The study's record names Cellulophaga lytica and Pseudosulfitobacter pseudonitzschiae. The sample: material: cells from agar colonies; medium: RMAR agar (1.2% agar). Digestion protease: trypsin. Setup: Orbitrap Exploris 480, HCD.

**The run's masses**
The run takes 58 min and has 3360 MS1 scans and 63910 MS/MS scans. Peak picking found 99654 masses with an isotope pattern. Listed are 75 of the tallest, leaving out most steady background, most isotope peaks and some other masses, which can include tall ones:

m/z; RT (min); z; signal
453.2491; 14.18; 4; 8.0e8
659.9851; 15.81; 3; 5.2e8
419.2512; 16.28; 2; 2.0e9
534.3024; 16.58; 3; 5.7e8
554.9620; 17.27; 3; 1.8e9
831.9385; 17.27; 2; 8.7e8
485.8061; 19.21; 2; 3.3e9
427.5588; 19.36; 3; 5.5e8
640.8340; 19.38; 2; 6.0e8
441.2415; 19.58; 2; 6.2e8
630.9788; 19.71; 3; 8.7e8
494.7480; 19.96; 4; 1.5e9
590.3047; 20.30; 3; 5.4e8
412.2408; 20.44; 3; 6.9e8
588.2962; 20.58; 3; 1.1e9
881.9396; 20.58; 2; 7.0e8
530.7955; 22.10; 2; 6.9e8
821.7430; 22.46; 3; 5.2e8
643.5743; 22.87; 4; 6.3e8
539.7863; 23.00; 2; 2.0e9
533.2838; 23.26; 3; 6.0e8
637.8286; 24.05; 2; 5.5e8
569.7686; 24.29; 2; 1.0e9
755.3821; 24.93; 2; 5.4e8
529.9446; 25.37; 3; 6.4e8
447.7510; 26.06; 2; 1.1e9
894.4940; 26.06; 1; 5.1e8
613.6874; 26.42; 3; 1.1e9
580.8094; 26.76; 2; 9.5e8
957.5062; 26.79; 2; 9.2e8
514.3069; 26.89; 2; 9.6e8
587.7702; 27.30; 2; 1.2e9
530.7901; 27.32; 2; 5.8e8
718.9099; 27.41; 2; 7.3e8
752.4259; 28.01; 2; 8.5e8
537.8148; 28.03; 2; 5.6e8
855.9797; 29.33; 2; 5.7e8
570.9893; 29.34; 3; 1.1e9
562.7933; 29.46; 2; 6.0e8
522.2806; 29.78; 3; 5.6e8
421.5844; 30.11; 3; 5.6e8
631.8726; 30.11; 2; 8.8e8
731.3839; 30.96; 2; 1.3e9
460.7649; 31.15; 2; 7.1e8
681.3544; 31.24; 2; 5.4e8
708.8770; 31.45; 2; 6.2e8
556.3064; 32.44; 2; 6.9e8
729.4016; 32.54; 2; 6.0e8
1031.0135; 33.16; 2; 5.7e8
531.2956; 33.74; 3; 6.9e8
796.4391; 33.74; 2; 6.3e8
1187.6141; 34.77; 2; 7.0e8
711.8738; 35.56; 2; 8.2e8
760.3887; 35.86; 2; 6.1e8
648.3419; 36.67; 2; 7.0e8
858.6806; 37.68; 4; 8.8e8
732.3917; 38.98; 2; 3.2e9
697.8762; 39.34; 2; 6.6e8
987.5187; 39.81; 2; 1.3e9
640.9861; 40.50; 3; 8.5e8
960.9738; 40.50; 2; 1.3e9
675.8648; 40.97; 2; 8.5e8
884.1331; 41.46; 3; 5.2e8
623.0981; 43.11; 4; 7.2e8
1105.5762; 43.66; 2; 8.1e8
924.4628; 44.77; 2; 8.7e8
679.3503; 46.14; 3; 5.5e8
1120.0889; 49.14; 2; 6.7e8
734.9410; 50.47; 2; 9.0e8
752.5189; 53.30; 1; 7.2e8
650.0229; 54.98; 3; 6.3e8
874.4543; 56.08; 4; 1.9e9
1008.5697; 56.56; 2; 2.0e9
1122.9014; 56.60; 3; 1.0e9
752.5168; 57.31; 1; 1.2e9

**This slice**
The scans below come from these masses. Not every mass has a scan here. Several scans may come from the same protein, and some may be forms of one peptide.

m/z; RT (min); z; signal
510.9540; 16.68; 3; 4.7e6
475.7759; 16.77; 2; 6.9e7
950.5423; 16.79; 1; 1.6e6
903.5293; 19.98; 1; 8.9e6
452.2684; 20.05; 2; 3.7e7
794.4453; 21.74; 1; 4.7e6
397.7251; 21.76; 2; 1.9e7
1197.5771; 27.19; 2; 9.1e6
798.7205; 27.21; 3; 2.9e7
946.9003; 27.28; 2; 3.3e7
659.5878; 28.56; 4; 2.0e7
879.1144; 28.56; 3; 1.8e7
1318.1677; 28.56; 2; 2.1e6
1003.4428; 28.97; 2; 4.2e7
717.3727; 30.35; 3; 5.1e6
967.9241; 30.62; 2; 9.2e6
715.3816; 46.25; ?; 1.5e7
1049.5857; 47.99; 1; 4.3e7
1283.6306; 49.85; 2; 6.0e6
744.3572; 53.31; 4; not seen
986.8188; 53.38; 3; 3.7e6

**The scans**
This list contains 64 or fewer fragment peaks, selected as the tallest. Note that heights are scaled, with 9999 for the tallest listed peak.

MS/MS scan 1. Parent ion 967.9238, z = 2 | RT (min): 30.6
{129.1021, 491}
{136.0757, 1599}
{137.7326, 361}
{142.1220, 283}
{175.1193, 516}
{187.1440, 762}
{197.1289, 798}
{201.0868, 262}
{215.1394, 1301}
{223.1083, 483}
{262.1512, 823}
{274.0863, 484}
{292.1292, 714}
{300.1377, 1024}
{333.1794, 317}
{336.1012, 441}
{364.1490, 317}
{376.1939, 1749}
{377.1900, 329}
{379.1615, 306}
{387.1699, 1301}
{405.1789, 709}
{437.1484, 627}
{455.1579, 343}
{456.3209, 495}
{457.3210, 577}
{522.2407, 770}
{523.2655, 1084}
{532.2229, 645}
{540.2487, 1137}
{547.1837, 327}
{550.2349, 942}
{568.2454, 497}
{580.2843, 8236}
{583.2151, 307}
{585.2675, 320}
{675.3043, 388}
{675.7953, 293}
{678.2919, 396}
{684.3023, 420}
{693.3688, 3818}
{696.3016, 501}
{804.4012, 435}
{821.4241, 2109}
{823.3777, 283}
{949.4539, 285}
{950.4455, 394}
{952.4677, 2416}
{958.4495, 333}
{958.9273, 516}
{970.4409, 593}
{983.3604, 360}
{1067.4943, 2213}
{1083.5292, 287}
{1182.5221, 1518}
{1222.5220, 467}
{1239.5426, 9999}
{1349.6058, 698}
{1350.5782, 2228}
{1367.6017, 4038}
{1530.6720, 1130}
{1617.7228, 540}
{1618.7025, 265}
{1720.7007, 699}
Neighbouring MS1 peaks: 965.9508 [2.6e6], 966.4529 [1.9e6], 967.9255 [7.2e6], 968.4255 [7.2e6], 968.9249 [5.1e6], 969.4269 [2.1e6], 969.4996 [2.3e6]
Assignment: LTCSYQGDDMQIGFNSR
ID confidence: 0.90
From: Beta sliding clamp (Celly_3202, F0REK4)
Identified fragments: {"175.1193": "y_1", "262.1512": "y_2", "376.1939": "y_3", "523.2655": "y_4", "580.2843": "y_5", "693.3688": "y_6", "821.4241": "y_7", "952.4677": "y_8", "1067.4943": "y_9", "1182.5221": "y_10", "1239.5426": "y_11", "1367.6017": "y_12", "684.3023": "y_12^2", "1530.6720": "y_13", "1720.7007": "y_15", "215.1394": "b_2", "405.1789": "b_4", "568.2454": "b_5", "696.3016": "b_6", "804.4012": "y_7-17", "1222.5220": "y_11-17", "1350.5782": "y_12-17", "675.3043": "y_12-18^2", "675.7953": "y_12-17^2", "197.1289": "b_2-18", "300.1377": "b_3-18", "387.1699": "b_4-18", "550.2349": "b_5-18", "678.2919": "b_6-18", "187.1440": "a_2", "540.2487": "a_5", "292.1292": "internal YQ", "379.1615": "internal SYQ", "455.1579": "internal TCSY", "136.0757": "Imm-Y"}

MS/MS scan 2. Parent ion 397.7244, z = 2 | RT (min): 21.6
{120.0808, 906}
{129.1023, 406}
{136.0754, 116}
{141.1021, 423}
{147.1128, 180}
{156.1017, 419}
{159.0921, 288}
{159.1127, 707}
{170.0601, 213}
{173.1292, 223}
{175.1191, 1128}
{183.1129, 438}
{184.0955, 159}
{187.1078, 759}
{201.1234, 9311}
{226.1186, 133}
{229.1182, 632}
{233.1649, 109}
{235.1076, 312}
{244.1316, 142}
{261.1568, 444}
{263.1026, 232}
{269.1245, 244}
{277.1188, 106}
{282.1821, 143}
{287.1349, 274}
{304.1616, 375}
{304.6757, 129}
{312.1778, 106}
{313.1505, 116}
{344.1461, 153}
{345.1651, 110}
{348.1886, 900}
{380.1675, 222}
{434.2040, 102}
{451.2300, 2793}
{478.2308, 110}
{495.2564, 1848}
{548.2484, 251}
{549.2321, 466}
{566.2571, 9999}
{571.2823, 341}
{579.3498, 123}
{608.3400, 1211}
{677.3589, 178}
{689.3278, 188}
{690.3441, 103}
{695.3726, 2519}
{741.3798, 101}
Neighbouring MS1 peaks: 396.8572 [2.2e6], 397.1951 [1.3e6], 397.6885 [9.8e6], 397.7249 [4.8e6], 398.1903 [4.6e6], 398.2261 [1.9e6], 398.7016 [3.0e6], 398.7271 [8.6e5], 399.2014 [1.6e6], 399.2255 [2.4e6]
Assignment: VSIFSNK
ID confidence: 0.99
From: Beta sliding clamp (Celly_3202, F0REK4)
Identified fragments: {"147.1128": "y_1", "261.1568": "y_2", "348.1886": "y_3", "495.2564": "y_4", "608.3400": "y_5", "304.6757": "y_5^2", "695.3726": "y_6", "187.1078": "b_2", "129.1023": "y_1-18", "244.1316": "y_2-17", "478.2308": "y_4-17", "677.3589": "y_6-18", "282.1821": "b_3-18", "159.1127": "a_2", "120.0808": "Imm-F"}

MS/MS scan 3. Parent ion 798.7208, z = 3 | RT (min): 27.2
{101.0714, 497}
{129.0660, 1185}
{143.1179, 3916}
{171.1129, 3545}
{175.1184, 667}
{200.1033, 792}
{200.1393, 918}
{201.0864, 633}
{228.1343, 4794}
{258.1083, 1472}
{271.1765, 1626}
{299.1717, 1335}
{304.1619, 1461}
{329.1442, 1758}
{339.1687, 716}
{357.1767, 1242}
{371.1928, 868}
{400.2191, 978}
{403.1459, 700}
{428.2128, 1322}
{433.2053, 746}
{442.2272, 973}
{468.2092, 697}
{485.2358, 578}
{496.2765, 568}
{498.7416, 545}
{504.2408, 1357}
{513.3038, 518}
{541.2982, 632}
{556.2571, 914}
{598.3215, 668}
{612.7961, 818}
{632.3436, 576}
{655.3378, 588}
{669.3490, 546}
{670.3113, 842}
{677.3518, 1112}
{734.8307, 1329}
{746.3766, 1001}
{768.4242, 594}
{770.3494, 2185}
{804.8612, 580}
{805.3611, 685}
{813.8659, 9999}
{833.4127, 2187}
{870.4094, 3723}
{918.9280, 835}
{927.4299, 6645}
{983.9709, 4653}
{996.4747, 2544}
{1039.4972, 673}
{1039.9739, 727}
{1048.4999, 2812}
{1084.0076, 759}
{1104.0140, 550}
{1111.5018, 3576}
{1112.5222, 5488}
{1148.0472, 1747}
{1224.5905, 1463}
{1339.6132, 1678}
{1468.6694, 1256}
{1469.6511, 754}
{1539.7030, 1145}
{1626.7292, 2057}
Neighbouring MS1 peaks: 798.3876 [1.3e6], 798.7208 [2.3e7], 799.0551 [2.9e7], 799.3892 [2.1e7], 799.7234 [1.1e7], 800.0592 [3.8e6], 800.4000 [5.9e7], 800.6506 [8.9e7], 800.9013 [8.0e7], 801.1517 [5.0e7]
Assignment: VAGAELNISAEDIDYSNKAEER
ID confidence: 0.99
From: Beta sliding clamp (Celly_3202, F0REK4)
Identified fragments: {"175.1184": "y_1", "304.1619": "y_2", "433.2053": "y_3", "504.2408": "y_4", "746.3766": "y_6", "833.4127": "y_7", "996.4747": "y_8", "498.7416": "y_8^2", "1111.5018": "y_9", "556.2571": "y_9^2", "1224.5905": "y_10", "612.7961": "y_10^2", "1339.6132": "y_11", "670.3113": "y_11^2", "1468.6694": "y_12", "734.8307": "y_12^2", "1539.7030": "y_13", "770.3494": "y_13^2", "1626.7292": "y_14", "813.8659": "y_14^2", "870.4094": "y_15^2", "927.4299": "y_16^2", "983.9709": "y_17^2", "1048.4999": "y_18^2", "1084.0076": "y_19^2", "1112.5222": "y_20^2", "1148.0472": "y_21^2", "171.1129": "b_2", "228.1343": "b_3", "299.1717": "b_4", "428.2128": "b_5", "541.2982": "b_6", "655.3378": "b_7", "768.4242": "b_8", "804.8612": "y_14-18^2", "805.3611": "y_14-17^2", "1039.4972": "y_18-18^2", "1039.9739": "y_18-17^2", "1104.0140": "y_20-17^2", "143.1179": "a_2", "200.1393": "a_3", "271.1765": "a_4", "400.2191": "a_5", "513.3038": "a_6", "101.0714": "internal AG-28", "129.0660": "internal AG", "200.1033": "internal AGA", "201.0864": "internal AE", "258.1083": "internal GAE", "329.1442": "internal AGAE", "339.1687": "internal ELN-18", "357.1767": "internal ELN", "371.1928": "internal GAEL", "403.1459": "internal SAED"}

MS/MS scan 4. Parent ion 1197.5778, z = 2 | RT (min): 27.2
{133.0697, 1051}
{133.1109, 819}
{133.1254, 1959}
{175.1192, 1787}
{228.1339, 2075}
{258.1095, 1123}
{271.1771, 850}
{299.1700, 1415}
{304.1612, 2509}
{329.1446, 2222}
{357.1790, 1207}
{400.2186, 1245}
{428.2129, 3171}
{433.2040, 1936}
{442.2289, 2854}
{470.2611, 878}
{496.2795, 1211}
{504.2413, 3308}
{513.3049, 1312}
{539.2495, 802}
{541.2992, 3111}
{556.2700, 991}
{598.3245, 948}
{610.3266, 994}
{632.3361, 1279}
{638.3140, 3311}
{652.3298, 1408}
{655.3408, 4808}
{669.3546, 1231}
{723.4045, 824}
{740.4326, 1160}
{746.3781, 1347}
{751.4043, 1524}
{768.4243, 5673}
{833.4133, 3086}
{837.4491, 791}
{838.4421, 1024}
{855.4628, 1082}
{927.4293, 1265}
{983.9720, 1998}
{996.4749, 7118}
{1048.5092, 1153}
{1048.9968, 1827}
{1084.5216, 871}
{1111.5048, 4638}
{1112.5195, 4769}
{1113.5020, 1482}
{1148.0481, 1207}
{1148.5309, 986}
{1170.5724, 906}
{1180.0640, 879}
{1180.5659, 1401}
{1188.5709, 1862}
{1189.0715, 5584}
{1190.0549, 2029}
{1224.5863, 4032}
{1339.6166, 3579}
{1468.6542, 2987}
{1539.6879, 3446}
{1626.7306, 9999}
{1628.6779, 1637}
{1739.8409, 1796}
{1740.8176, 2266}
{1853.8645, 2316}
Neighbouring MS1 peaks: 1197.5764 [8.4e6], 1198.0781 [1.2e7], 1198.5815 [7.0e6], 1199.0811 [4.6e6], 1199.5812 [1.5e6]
Same neutral mass as scan 3, at another charge and at about the same time. Recurring here: that scan's y_11, y_12, y_13, y_14, y_16^2, y_17^2, y_20^2 and y_21^2.
Assignment: VAGAELNISAEDIDYSNKAEER
ID confidence: 0.99
From: Beta sliding clamp (Celly_3202, F0REK4)
Identified fragments: {"175.1192": "y_1", "304.1612": "y_2", "433.2040": "y_3", "504.2413": "y_4", "632.3361": "y_5", "746.3781": "y_6", "833.4133": "y_7", "996.4749": "y_8", "1111.5048": "y_9", "1224.5863": "y_10", "1339.6166": "y_11", "1468.6542": "y_12", "1539.6879": "y_13", "1626.7306": "y_14", "1853.8645": "y_16", "927.4293": "y_16^2", "983.9720": "y_17^2", "1112.5195": "y_20^2", "1148.0481": "y_21^2", "228.1339": "b_3", "299.1700": "b_4", "428.2129": "b_5", "541.2992": "b_6", "655.3408": "b_7", "768.4243": "b_8", "855.4628": "b_9", "1170.5724": "b_12", "638.3140": "b_7-17", "751.4043": "b_8-17", "837.4491": "b_9-18", "271.1771": "a_4", "400.2186": "a_5", "513.3049": "a_6", "740.4326": "a_8", "1188.5709": "precursor-18^2", "1189.0715": "precursor-17^2", "258.1095": "internal GAE", "329.1446": "internal AGAE", "357.1790": "internal ELN", "470.2611": "internal ELNI"}

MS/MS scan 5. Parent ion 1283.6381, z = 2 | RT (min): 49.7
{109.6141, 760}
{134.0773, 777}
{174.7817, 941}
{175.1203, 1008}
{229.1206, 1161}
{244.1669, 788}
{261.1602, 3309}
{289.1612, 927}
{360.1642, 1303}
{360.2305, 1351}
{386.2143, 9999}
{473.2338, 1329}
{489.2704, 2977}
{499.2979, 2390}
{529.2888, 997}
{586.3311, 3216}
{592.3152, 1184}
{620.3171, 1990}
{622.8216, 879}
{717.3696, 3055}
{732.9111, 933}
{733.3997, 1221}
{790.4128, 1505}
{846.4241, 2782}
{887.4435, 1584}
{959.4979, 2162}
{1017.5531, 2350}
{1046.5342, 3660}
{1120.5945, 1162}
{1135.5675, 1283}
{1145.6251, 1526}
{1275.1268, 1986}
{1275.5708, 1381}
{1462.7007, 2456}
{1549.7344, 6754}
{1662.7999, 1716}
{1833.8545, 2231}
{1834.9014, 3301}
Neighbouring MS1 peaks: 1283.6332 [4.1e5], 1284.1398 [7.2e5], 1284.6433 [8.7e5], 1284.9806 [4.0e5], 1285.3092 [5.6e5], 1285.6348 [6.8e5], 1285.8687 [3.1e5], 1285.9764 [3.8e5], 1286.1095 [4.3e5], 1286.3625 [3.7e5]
Assignment: FLVEMLGNLSSDDVSLEMSLPNR
ID confidence: 0.99
From: Beta sliding clamp (Celly_3202, F0REK4)
Identified fragments: {"175.1203": "y_1", "289.1612": "y_2", "386.2143": "y_3", "499.2979": "y_4", "586.3311": "y_5", "717.3696": "y_6", "846.4241": "y_7", "959.4979": "y_8", "1046.5342": "y_9", "1462.7007": "y_13", "1549.7344": "y_14", "1662.7999": "y_15", "1833.8545": "y_17", "261.1602": "b_2", "360.2305": "b_3", "489.2704": "b_4", "620.3171": "b_5", "733.3997": "b_6", "790.4128": "b_7", "1017.5531": "b_9", "887.4435": "b_8-17", "592.3152": "a_5", "1275.1268": "precursor-17^2", "229.1206": "internal VE"}

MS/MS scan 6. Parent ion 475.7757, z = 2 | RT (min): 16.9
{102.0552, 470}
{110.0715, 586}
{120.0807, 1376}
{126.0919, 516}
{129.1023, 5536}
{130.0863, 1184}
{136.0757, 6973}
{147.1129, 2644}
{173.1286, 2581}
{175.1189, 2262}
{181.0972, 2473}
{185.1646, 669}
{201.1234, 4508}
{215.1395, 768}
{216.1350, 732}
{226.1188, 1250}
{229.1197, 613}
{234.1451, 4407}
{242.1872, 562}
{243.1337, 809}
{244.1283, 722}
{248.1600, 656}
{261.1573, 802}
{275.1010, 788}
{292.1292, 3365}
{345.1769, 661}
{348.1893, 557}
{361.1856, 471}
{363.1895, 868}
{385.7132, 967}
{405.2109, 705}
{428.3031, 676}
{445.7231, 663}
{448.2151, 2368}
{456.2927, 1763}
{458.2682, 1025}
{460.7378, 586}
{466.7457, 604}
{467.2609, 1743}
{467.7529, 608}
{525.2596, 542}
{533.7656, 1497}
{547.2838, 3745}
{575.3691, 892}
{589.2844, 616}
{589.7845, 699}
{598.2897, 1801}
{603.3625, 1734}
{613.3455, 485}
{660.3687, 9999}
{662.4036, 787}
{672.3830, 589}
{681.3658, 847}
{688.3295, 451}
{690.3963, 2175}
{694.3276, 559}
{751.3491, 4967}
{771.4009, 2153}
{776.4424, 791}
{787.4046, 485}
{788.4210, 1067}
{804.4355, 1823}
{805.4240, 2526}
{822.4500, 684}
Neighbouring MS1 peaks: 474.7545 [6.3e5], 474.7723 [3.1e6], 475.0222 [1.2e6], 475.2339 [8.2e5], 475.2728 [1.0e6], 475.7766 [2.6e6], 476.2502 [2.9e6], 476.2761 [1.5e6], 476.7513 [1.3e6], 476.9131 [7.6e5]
Against scan 2, this peptide measures about 156.10 Da heavier. Shared peaks include that scan's y_1, y_2 and y_3.
Assignment: RVSIFSNK
ID confidence: 0.99
From: Beta sliding clamp (Celly_3202, F0REK4)
Identified fragments: {"147.1129": "y_1", "261.1573": "y_2", "348.1893": "y_3", "456.2927": "b_4", "603.3625": "b_5", "690.3963": "b_6", "804.4355": "b_7", "129.1023": "y_1-18", "130.0863": "y_1-17", "244.1283": "y_2-17", "776.4424": "y_7-18", "672.3830": "b_6-18", "787.4046": "b_7-17", "575.3691": "a_5", "662.4036": "a_6", "467.2609": "precursor-17^2", "120.0807": "Imm-F"}
Probably mixed in: YQLVSGER (2+), giving y_1 175.1189, b_2 292.1292, y_3 361.1856, b_3 405.2109, y_4 448.2151, y_5 547.2838, y_6 660.3687

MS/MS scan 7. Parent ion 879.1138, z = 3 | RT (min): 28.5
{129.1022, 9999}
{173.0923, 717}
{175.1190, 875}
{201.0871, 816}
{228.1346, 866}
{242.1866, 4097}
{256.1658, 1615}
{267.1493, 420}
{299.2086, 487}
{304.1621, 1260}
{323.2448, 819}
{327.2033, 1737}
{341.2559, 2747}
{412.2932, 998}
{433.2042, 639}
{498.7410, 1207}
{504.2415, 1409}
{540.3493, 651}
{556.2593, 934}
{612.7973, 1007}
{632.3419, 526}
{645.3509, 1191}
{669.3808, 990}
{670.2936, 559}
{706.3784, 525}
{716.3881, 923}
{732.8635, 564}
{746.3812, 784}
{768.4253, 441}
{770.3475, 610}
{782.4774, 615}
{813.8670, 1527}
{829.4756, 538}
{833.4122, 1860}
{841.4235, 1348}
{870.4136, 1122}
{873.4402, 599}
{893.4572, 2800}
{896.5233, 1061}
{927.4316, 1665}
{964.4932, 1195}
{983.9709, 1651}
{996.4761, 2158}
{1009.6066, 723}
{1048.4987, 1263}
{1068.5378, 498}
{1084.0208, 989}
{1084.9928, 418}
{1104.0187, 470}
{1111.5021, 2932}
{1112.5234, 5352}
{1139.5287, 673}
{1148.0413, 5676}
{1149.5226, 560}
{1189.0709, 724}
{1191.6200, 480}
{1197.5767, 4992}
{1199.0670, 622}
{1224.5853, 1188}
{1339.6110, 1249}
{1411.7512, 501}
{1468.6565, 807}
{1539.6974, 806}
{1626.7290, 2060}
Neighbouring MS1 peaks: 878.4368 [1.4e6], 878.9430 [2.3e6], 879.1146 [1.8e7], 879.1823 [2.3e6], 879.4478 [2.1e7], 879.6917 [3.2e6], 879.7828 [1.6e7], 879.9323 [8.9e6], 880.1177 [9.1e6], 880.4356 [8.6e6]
Compared with scan 4, this peptide measures about 241.18 Da heavier. Recurring here: scan 4's y_11, y_12, y_13, y_14, y_16^2, y_17^2, y_20^2 and y_21^2. Shifted by that mass: scan 4's b_4 to 540.3493 (b_6 here), b_6 to 782.4774 (b_8 here), b_7 to 896.5233 (b_9 here), b_8 to 1009.6066 (b_10 here), b_12 to 1411.7512 (b_14 here).
Assignment: LKVAGAELNISAEDIDYSNKAEER
ID confidence: 0.99
From: Beta sliding clamp (Celly_3202, F0REK4)
Identified fragments: {"175.1190": "y_1", "304.1621": "y_2", "433.2042": "y_3", "504.2415": "y_4", "632.3419": "y_5", "746.3812": "y_6", "833.4122": "y_7", "996.4761": "y_8", "498.7410": "y_8^2", "1111.5021": "y_9", "556.2593": "y_9^2", "1224.5853": "y_10", "612.7973": "y_10^2", "1339.6110": "y_11", "1468.6565": "y_12", "1539.6974": "y_13", "770.3475": "y_13^2", "1626.7290": "y_14", "813.8670": "y_14^2", "870.4136": "y_15^2", "927.4316": "y_16^2", "983.9709": "y_17^2", "1048.4987": "y_18^2", "1084.0208": "y_19^2", "1112.5234": "y_20^2", "1148.0413": "y_21^2", "1197.5767": "y_22^2", "841.4235": "y_23^3", "242.1866": "b_2", "341.2559": "b_3", "412.2932": "b_4", "540.3493": "b_6", "782.4774": "b_8", "896.5233": "b_9", "1009.6066": "b_10", "1411.7512": "b_14", "706.3784": "b_14^2", "1104.0187": "y_20-17^2", "1139.5287": "y_21-17^2", "1189.0709": "y_22-17^2", "323.2448": "b_3-18", "893.4572": "b_17-17^2", "873.4402": "precursor-17^3", "173.0923": "internal AE-28", "201.0871": "internal AE", "228.1346": "internal LN", "299.2086": "internal KVA"}

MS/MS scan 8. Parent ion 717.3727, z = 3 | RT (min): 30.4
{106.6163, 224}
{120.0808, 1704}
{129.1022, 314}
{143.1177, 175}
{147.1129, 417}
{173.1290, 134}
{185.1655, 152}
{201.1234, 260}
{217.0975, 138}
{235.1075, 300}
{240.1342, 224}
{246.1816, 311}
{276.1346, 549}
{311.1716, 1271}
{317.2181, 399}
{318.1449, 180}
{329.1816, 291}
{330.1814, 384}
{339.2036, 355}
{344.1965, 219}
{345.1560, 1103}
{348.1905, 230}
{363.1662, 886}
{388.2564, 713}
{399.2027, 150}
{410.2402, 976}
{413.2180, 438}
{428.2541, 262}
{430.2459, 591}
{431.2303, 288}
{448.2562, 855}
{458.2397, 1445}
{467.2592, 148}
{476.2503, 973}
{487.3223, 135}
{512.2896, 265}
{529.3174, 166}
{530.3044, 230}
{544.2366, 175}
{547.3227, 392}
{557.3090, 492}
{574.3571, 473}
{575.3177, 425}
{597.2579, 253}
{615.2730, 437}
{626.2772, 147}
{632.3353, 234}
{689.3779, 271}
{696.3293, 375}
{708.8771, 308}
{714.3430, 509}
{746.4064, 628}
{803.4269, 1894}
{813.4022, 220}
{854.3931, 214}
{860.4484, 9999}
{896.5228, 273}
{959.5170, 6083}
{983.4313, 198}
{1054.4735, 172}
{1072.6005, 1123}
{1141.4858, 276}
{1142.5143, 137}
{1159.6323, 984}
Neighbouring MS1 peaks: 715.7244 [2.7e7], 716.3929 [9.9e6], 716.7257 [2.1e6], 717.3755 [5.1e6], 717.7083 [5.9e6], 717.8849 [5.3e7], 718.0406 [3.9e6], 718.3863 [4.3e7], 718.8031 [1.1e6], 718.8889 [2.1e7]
Against scan 7, this peptide measures about 485.22 Da lighter. The peaks in common include that scan's b_9. Moved by the same mass: that scan's y_5 to 147.1129 (y_1 here), y_7 to 348.1905 (y_3 here), y_9 to 626.2772 (y_5 here), y_11 to 854.3931 (y_7 here), y_12 to 983.4313 (y_8 here).
Assignment: LKVAGAELNISAEDIDYSNK
ID confidence: 0.90
From: Beta sliding clamp (Celly_3202, F0REK4)
Identified fragments: {"147.1129": "y_1", "348.1905": "y_3", "626.2772": "y_5", "854.3931": "y_7", "983.4313": "y_8", "1054.4735": "y_9", "1141.4858": "y_10", "896.5228": "b_9", "129.1022": "y_1-18", "330.1814": "y_3-18"}
Probably mixed in: GAFSLVGGGDSVAAVK (2+), giving y_2 246.1816, b_3 276.1346, y_3 317.2181, b_4 363.1662, y_4 388.2564, b_5 476.2503, y_5 487.3223, y_6 574.3571, b_6 575.3177, y_8 746.4064, y_9 803.4269, y_10 860.4484, y_11 959.5170, y_12 1072.6005, y_13 1159.6323

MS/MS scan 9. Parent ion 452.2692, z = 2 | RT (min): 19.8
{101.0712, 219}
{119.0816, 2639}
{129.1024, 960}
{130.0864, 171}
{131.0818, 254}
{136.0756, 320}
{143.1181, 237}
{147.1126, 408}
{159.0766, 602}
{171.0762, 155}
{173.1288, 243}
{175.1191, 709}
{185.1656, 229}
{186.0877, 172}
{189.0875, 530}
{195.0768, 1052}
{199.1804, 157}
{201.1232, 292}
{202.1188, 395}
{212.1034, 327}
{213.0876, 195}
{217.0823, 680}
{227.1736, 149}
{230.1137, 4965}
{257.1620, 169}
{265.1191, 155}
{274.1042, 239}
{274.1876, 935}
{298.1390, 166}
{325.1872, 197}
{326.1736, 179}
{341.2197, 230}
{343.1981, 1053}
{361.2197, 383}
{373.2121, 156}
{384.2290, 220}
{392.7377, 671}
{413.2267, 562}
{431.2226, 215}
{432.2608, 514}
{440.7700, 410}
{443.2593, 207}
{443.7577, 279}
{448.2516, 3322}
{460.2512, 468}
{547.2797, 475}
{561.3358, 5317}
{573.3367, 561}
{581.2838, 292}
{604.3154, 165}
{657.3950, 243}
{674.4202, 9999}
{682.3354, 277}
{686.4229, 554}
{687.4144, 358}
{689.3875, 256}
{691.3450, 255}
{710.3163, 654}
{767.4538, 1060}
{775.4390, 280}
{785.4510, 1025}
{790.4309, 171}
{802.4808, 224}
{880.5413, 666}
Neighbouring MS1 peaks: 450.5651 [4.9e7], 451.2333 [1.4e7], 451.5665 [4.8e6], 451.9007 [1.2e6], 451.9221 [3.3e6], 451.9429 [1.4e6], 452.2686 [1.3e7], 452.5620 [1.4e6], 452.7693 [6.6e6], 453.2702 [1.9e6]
Assignment: TQLLSSVR
ID confidence: 0.99
From: Beta sliding clamp (Celly_3202, F0REK4)
Identified fragments: {"175.1191": "y_1", "274.1876": "y_2", "361.2197": "y_3", "448.2516": "y_4", "561.3358": "y_5", "674.4202": "y_6", "802.4808": "y_7", "230.1137": "b_2", "343.1981": "b_3", "257.1620": "y_2-17", "431.2226": "y_4-17", "657.3950": "y_6-17", "785.4510": "y_7-17", "392.7377": "y_7-18^2", "212.1034": "b_2-18", "213.0876": "b_2-17", "325.1872": "b_3-18", "326.1736": "b_3-17", "202.1188": "a_2", "443.2593": "precursor-18^2", "443.7577": "precursor-17^2", "173.1288": "internal LS-28", "199.1804": "internal LL-28", "201.1232": "internal LS", "227.1736": "internal LL", "101.0712": "Imm-Q"}

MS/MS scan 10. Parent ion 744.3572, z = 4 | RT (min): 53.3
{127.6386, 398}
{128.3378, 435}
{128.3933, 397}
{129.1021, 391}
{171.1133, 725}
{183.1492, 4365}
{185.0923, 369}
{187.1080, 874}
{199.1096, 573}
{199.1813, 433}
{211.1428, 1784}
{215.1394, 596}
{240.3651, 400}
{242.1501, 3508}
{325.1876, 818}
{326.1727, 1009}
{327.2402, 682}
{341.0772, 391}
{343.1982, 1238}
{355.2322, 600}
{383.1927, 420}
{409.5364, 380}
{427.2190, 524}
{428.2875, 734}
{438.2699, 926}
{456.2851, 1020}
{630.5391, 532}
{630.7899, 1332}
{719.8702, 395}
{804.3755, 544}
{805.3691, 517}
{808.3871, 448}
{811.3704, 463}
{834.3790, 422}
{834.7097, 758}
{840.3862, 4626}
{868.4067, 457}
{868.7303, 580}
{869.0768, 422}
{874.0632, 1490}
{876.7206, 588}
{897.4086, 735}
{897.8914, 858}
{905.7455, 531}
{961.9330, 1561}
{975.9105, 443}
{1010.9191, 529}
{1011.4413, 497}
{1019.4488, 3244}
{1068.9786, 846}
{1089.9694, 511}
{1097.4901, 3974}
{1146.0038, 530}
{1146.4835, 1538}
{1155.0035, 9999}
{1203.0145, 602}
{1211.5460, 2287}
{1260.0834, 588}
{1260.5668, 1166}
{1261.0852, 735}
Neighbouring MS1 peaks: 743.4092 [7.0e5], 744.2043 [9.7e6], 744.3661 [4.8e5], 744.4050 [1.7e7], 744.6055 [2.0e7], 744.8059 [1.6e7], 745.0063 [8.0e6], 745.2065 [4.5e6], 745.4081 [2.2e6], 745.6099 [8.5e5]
Assignment: AGILTPIDGVDEGEHVTMLVMPVMLNNA, carrying a calcium ion in place of two protons (+37.947 Da) at an undetermined site
ID confidence: 0.40
From: Beta sliding clamp (Celly_3202, F0REK4), if the peptide is right
Identified fragments: {"897.4086": "y_16^2", "961.9330": "y_17^2", "1019.4488": "y_18^2", "1068.9786": "y_19^2", "1097.4901": "y_20^2", "1155.0035": "y_21^2", "1211.5460": "y_22^2", "1260.0834": "y_23^2", "242.1501": "b_3", "355.2322": "b_4", "456.2851": "b_5", "1010.9191": "y_18-17^2", "1146.0038": "y_21-18^2", "1146.4835": "y_21-17^2", "438.2699": "b_5-18", "327.2402": "a_4", "428.2875": "a_5", "171.1133": "internal GI", "183.1492": "internal PI-28", "199.1096": "internal TP", "211.1428": "internal PI", "215.1394": "internal LT", "326.1727": "internal PID", "383.1927": "internal PIDG", "427.2190": "internal TPID"}

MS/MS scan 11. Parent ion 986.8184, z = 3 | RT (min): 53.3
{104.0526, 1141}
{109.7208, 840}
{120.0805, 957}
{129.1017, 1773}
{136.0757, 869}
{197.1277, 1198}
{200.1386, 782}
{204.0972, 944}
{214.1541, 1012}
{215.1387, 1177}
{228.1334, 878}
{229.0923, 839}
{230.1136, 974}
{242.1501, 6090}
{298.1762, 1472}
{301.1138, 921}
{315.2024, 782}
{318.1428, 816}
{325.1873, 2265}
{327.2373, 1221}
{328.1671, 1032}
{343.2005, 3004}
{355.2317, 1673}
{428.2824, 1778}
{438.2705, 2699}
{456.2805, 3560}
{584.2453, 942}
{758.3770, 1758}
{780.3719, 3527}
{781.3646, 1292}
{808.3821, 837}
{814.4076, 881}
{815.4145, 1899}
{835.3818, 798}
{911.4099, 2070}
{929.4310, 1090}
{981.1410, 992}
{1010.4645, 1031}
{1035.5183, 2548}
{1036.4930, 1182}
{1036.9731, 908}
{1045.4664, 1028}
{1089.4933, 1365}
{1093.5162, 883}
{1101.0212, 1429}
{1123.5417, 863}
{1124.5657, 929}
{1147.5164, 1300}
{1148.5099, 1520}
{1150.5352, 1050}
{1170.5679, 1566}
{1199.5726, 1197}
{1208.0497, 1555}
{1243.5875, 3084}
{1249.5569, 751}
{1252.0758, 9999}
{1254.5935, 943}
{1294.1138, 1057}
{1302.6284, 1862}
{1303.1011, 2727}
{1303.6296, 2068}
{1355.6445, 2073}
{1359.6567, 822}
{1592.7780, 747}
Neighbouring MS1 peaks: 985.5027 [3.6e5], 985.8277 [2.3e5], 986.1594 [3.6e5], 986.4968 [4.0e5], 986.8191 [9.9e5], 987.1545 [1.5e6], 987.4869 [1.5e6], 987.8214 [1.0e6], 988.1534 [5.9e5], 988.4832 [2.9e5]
Assignment: no peptide assigned

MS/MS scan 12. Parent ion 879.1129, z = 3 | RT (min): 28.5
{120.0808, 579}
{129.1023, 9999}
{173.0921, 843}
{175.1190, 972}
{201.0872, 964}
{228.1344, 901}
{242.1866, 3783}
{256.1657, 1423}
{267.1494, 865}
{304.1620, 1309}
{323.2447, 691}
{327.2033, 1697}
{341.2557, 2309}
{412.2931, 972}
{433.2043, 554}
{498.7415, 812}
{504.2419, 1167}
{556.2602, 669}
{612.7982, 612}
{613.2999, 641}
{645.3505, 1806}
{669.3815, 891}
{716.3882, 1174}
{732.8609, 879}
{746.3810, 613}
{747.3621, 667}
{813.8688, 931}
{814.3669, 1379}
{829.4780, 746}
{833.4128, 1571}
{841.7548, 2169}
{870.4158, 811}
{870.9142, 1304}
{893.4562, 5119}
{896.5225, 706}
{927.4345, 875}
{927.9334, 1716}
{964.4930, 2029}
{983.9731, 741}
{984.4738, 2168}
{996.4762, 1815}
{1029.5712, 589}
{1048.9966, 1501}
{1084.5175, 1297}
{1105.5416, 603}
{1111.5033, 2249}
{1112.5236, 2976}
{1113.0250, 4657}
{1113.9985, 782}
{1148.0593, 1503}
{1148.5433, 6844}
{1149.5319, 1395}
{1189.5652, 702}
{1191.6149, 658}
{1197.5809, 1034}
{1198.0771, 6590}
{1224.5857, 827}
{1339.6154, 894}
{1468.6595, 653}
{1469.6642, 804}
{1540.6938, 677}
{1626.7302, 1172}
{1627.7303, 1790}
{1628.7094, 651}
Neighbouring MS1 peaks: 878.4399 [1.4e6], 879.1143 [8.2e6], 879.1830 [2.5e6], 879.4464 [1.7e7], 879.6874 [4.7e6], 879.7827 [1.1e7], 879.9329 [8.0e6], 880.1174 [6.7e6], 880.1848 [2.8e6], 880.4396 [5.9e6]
Same precursor as scan 7 and at about the same time. The peaks in common include that scan's y_12, y_14, y_14^2, y_15^2, y_16^2, y_17^2, y_20^2 and y_22^2.
Assignment: LKVAGAELNISAEDIDYSNKAEER
ID confidence: 0.99
From: Beta sliding clamp (Celly_3202, F0REK4)
Identified fragments: {"175.1190": "y_1", "304.1620": "y_2", "433.2043": "y_3", "504.2419": "y_4", "746.3810": "y_6", "833.4128": "y_7", "996.4762": "y_8", "498.7415": "y_8^2", "1111.5033": "y_9", "556.2602": "y_9^2", "1224.5857": "y_10", "612.7982": "y_10^2", "1339.6154": "y_11", "1468.6595": "y_12", "1626.7302": "y_14", "813.8688": "y_14^2", "870.4158": "y_15^2", "927.4345": "y_16^2", "983.9731": "y_17^2", "1112.5236": "y_20^2", "1197.5809": "y_22^2", "242.1866": "b_2", "341.2557": "b_3", "412.2931": "b_4", "896.5225": "b_9", "323.2447": "b_3-18", "893.4562": "b_17-17^2", "228.1344": "internal VAG", "613.2999": "y_10^2 isotope", "814.3669": "y_14^2 isotope", "870.9142": "y_15^2 isotope", "927.9334": "y_16^2 isotope", "1113.0250": "y_20^2 isotope", "1469.6642": "y_12 isotope", "1627.7303": "y_14 isotope"}

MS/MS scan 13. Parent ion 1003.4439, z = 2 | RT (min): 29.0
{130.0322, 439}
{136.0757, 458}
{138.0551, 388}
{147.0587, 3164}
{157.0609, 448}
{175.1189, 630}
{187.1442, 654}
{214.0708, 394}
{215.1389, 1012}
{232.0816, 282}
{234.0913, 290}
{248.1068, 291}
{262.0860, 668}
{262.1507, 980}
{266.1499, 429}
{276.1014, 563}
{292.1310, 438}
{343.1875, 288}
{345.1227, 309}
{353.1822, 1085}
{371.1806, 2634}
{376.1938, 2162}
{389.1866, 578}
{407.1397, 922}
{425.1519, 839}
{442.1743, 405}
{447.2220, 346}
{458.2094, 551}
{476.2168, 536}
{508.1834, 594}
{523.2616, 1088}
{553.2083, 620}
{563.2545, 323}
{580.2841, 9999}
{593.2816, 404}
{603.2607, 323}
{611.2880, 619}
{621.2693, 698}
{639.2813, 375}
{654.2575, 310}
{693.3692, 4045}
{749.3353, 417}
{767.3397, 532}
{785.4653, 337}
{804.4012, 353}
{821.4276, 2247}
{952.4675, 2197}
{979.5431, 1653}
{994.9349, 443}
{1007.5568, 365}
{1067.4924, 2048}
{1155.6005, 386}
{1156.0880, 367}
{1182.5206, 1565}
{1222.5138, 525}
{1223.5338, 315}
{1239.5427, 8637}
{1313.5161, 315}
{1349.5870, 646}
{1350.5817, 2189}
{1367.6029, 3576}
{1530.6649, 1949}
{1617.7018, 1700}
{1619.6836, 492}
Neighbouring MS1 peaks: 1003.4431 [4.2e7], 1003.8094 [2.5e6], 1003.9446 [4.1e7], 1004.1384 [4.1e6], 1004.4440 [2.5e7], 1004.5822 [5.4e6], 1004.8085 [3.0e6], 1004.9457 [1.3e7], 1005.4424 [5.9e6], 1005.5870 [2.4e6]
Against scan 1, the neutral mass is about 71.04 Da heavier. The peaks in common include scan 1's y_6, y_7, y_8, y_9, y_10, y_11, y_12 and y_13. Shifted by that mass: that scan's b_4 to 476.2168, b_5 to 639.2813, b_6 to 767.3397.
Assignment: LTC[+71.0371]SYQGDDMQIGFNSR
ID confidence: 0.90
From: Beta sliding clamp (Celly_3202, F0REK4)
Identified fragments: {"175.1189": "y_1", "262.1507": "y_2", "376.1938": "y_3", "523.2616": "y_4", "580.2841": "y_5", "693.3692": "y_6", "821.4276": "y_7", "952.4675": "y_8", "1067.4924": "y_9", "1182.5206": "y_10", "1239.5427": "y_11", "1367.6029": "y_12", "1530.6649": "y_13", "1617.7018": "y_14", "215.1389": "b_2", "389.1866": "b_3", "476.2168": "b_4", "639.2813": "b_5", "767.3397": "b_6", "1313.5161": "b_11", "563.2545": "y_5-17", "804.4012": "y_7-17", "1222.5138": "y_11-17", "1349.5870": "y_12-18", "1350.5817": "y_12-17", "458.2094": "b_4-18", "621.2693": "b_5-18", "749.3353": "b_6-18", "187.1442": "a_2", "611.2880": "a_5", "994.9349": "precursor-17^2", "234.0913": "internal C[+71.0371]S-28", "248.1068": "internal TC[+71.0371]-28", "262.0860": "internal C[+71.0371]S", "276.1014": "internal TC[+71.0371]", "292.1310": "internal YQ", "407.1397": "internal C[+71.0371]SY-18", "425.1519": "internal C[+71.0371]SY", "553.2083": "internal C[+71.0371]SYQ", "136.0757": "Imm-Y"}

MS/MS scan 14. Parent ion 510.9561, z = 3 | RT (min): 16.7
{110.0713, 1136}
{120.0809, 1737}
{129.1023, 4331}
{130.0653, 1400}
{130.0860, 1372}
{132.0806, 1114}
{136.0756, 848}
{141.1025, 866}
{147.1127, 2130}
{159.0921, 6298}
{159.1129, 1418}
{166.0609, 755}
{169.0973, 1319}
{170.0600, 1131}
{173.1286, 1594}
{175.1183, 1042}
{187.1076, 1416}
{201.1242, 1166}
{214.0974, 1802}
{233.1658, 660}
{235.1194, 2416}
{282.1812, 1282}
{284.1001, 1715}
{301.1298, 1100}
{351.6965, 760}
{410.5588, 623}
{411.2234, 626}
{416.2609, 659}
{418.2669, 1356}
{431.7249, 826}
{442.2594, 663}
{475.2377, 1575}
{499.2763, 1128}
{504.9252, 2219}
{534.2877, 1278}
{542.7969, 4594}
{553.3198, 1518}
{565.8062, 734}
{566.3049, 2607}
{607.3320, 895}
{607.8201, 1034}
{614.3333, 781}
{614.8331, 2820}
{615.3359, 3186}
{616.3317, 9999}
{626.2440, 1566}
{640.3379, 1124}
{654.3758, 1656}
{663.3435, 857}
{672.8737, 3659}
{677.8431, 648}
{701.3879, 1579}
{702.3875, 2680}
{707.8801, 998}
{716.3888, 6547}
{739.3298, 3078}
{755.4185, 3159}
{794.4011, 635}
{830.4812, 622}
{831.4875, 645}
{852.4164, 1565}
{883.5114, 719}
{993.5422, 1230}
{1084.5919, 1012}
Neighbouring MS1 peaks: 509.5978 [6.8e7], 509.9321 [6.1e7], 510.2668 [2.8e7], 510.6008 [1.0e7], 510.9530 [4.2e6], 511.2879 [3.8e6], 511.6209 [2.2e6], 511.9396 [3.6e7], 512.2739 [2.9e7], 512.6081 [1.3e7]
Compared with scan 2, this peptide measures about 736.41 Da heavier. Shared peaks include that scan's b_2. Moved by the same mass, divided by the ion's charge: scan 2's y_1 to 883.5114 (y_7 here), y_3 to 1084.5919 (y_9 here), y_5^2 to 672.8737 (y_11^2 here).
Assignment: VSIFSNKTTHQIR
ID confidence: 0.90
From: Beta sliding clamp (Celly_3202, F0REK4)
Identified fragments: {"175.1183": "y_1", "416.2609": "y_3", "553.3198": "y_4", "654.3758": "y_5", "755.4185": "y_6", "883.5114": "y_7", "442.2594": "y_7^2", "499.2763": "y_8^2", "1084.5919": "y_9", "542.7969": "y_9^2", "616.3317": "y_10^2", "411.2234": "y_10^3", "672.8737": "y_11^2", "716.3888": "y_12^2", "187.1076": "b_2", "534.2877": "b_5", "607.3320": "y_10-18^2", "607.8201": "y_10-17^2", "707.8801": "y_12-17^2", "169.0973": "b_2-18", "282.1812": "b_3-18", "159.1129": "a_2", "173.1286": "internal SI-28", "201.1242": "internal SI", "110.0713": "Imm-H", "120.0809": "Imm-F"}

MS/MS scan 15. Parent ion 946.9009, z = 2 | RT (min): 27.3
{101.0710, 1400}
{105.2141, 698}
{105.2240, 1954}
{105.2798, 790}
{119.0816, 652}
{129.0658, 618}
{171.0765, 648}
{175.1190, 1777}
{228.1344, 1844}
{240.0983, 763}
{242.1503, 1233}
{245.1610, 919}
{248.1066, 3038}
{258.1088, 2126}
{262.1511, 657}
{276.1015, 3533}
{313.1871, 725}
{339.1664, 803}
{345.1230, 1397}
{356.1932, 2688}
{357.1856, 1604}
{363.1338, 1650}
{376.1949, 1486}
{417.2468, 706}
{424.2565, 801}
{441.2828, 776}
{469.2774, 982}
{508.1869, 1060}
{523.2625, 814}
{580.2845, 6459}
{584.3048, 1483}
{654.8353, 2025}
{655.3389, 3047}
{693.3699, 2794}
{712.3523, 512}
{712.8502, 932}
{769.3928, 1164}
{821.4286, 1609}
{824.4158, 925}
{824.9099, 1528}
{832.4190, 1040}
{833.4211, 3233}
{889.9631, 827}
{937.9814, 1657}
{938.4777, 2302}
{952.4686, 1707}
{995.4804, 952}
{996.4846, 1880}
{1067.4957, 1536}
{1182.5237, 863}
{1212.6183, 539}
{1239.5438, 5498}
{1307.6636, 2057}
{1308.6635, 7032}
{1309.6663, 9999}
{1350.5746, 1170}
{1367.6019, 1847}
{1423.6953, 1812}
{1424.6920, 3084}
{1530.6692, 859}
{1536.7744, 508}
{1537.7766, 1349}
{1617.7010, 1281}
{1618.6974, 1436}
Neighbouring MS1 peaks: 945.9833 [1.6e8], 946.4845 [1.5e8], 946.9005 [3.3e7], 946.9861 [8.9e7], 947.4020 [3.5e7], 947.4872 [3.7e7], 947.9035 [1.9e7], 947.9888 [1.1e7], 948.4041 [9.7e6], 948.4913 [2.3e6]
Compared with scan 13, this peptide measures about 113.09 Da lighter. Shared peaks include scan 13's y_7, y_8, y_9, y_10, y_11, y_12, y_13 and y_14. Shifted by that mass: scan 13's b_3 to 276.1015 (b_2 here), b_4 to 363.1338 (b_3 here).
Assignment: TC[+71.0371]SYQGDDMQIGFNSR
ID confidence: 0.90
From: Beta sliding clamp (Celly_3202, F0REK4)
Identified fragments: {"175.1190": "y_1", "262.1511": "y_2", "376.1949": "y_3", "523.2625": "y_4", "580.2845": "y_5", "693.3699": "y_6", "821.4286": "y_7", "952.4686": "y_8", "1067.4957": "y_9", "1182.5237": "y_10", "1239.5438": "y_11", "1367.6019": "y_12", "1530.6692": "y_13", "1617.7010": "y_14", "276.1015": "b_2", "363.1338": "b_3", "1350.5746": "y_12-17", "345.1230": "b_3-18", "508.1869": "b_4-18", "248.1066": "a_2", "101.0710": "Imm-Q", "1618.6974": "y_14 isotope"}

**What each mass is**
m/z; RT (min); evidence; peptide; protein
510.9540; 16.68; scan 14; VSIFSNKTTHQIR; Beta sliding clamp (F0REK4)
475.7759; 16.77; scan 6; RVSIFSNK; Beta sliding clamp (F0REK4)
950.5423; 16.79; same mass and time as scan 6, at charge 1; RVSIFSNK; Beta sliding clamp (F0REK4)
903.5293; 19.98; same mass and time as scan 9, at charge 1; TQLLSSVR; Beta sliding clamp (F0REK4)
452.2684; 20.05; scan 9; TQLLSSVR; Beta sliding clamp (F0REK4)
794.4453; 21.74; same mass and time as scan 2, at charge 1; VSIFSNK; Beta sliding clamp (F0REK4)
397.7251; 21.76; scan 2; VSIFSNK; Beta sliding clamp (F0REK4)
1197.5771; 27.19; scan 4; VAGAELNISAEDIDYSNKAEER; Beta sliding clamp (F0REK4)
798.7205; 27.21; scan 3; VAGAELNISAEDIDYSNKAEER; Beta sliding clamp (F0REK4)
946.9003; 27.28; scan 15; TC[+71.0371]SYQGDDMQIGFNSR; Beta sliding clamp (F0REK4)
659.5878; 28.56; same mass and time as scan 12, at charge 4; LKVAGAELNISAEDIDYSNKAEER; Beta sliding clamp (F0REK4)
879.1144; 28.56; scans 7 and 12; LKVAGAELNISAEDIDYSNKAEER; Beta sliding clamp (F0REK4)
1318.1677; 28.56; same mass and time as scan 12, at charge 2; LKVAGAELNISAEDIDYSNKAEER; Beta sliding clamp (F0REK4)
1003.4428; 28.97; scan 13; LTC[+71.0371]SYQGDDMQIGFNSR; Beta sliding clamp (F0REK4)
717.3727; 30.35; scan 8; LKVAGAELNISAEDIDYSNK; Beta sliding clamp (F0REK4)
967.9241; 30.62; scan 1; LTCSYQGDDMQIGFNSR; Beta sliding clamp (F0REK4)
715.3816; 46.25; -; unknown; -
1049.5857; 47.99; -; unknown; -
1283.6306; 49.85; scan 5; FLVEMLGNLSSDDVSLEMSLPNR; Beta sliding clamp (F0REK4)
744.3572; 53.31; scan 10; AGILTPIDGVDEGEHVTMLVMPVMLNNA and a calcium ion in place of two protons (+37.947 Da), position not fixed by the fragments (only a guess); Beta sliding clamp (F0REK4), if the peptide is right
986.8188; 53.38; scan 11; unknown; -

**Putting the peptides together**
- Scans 1, 2, 3, 4, 5, 6, 7, 8, 9, 12, 13, 14 and 15: 10 peptides of Beta sliding clamp (Celly_3202, F0REK4). These scans cover residues 260-345 of its 373 residues. Scan 10 may belong here too.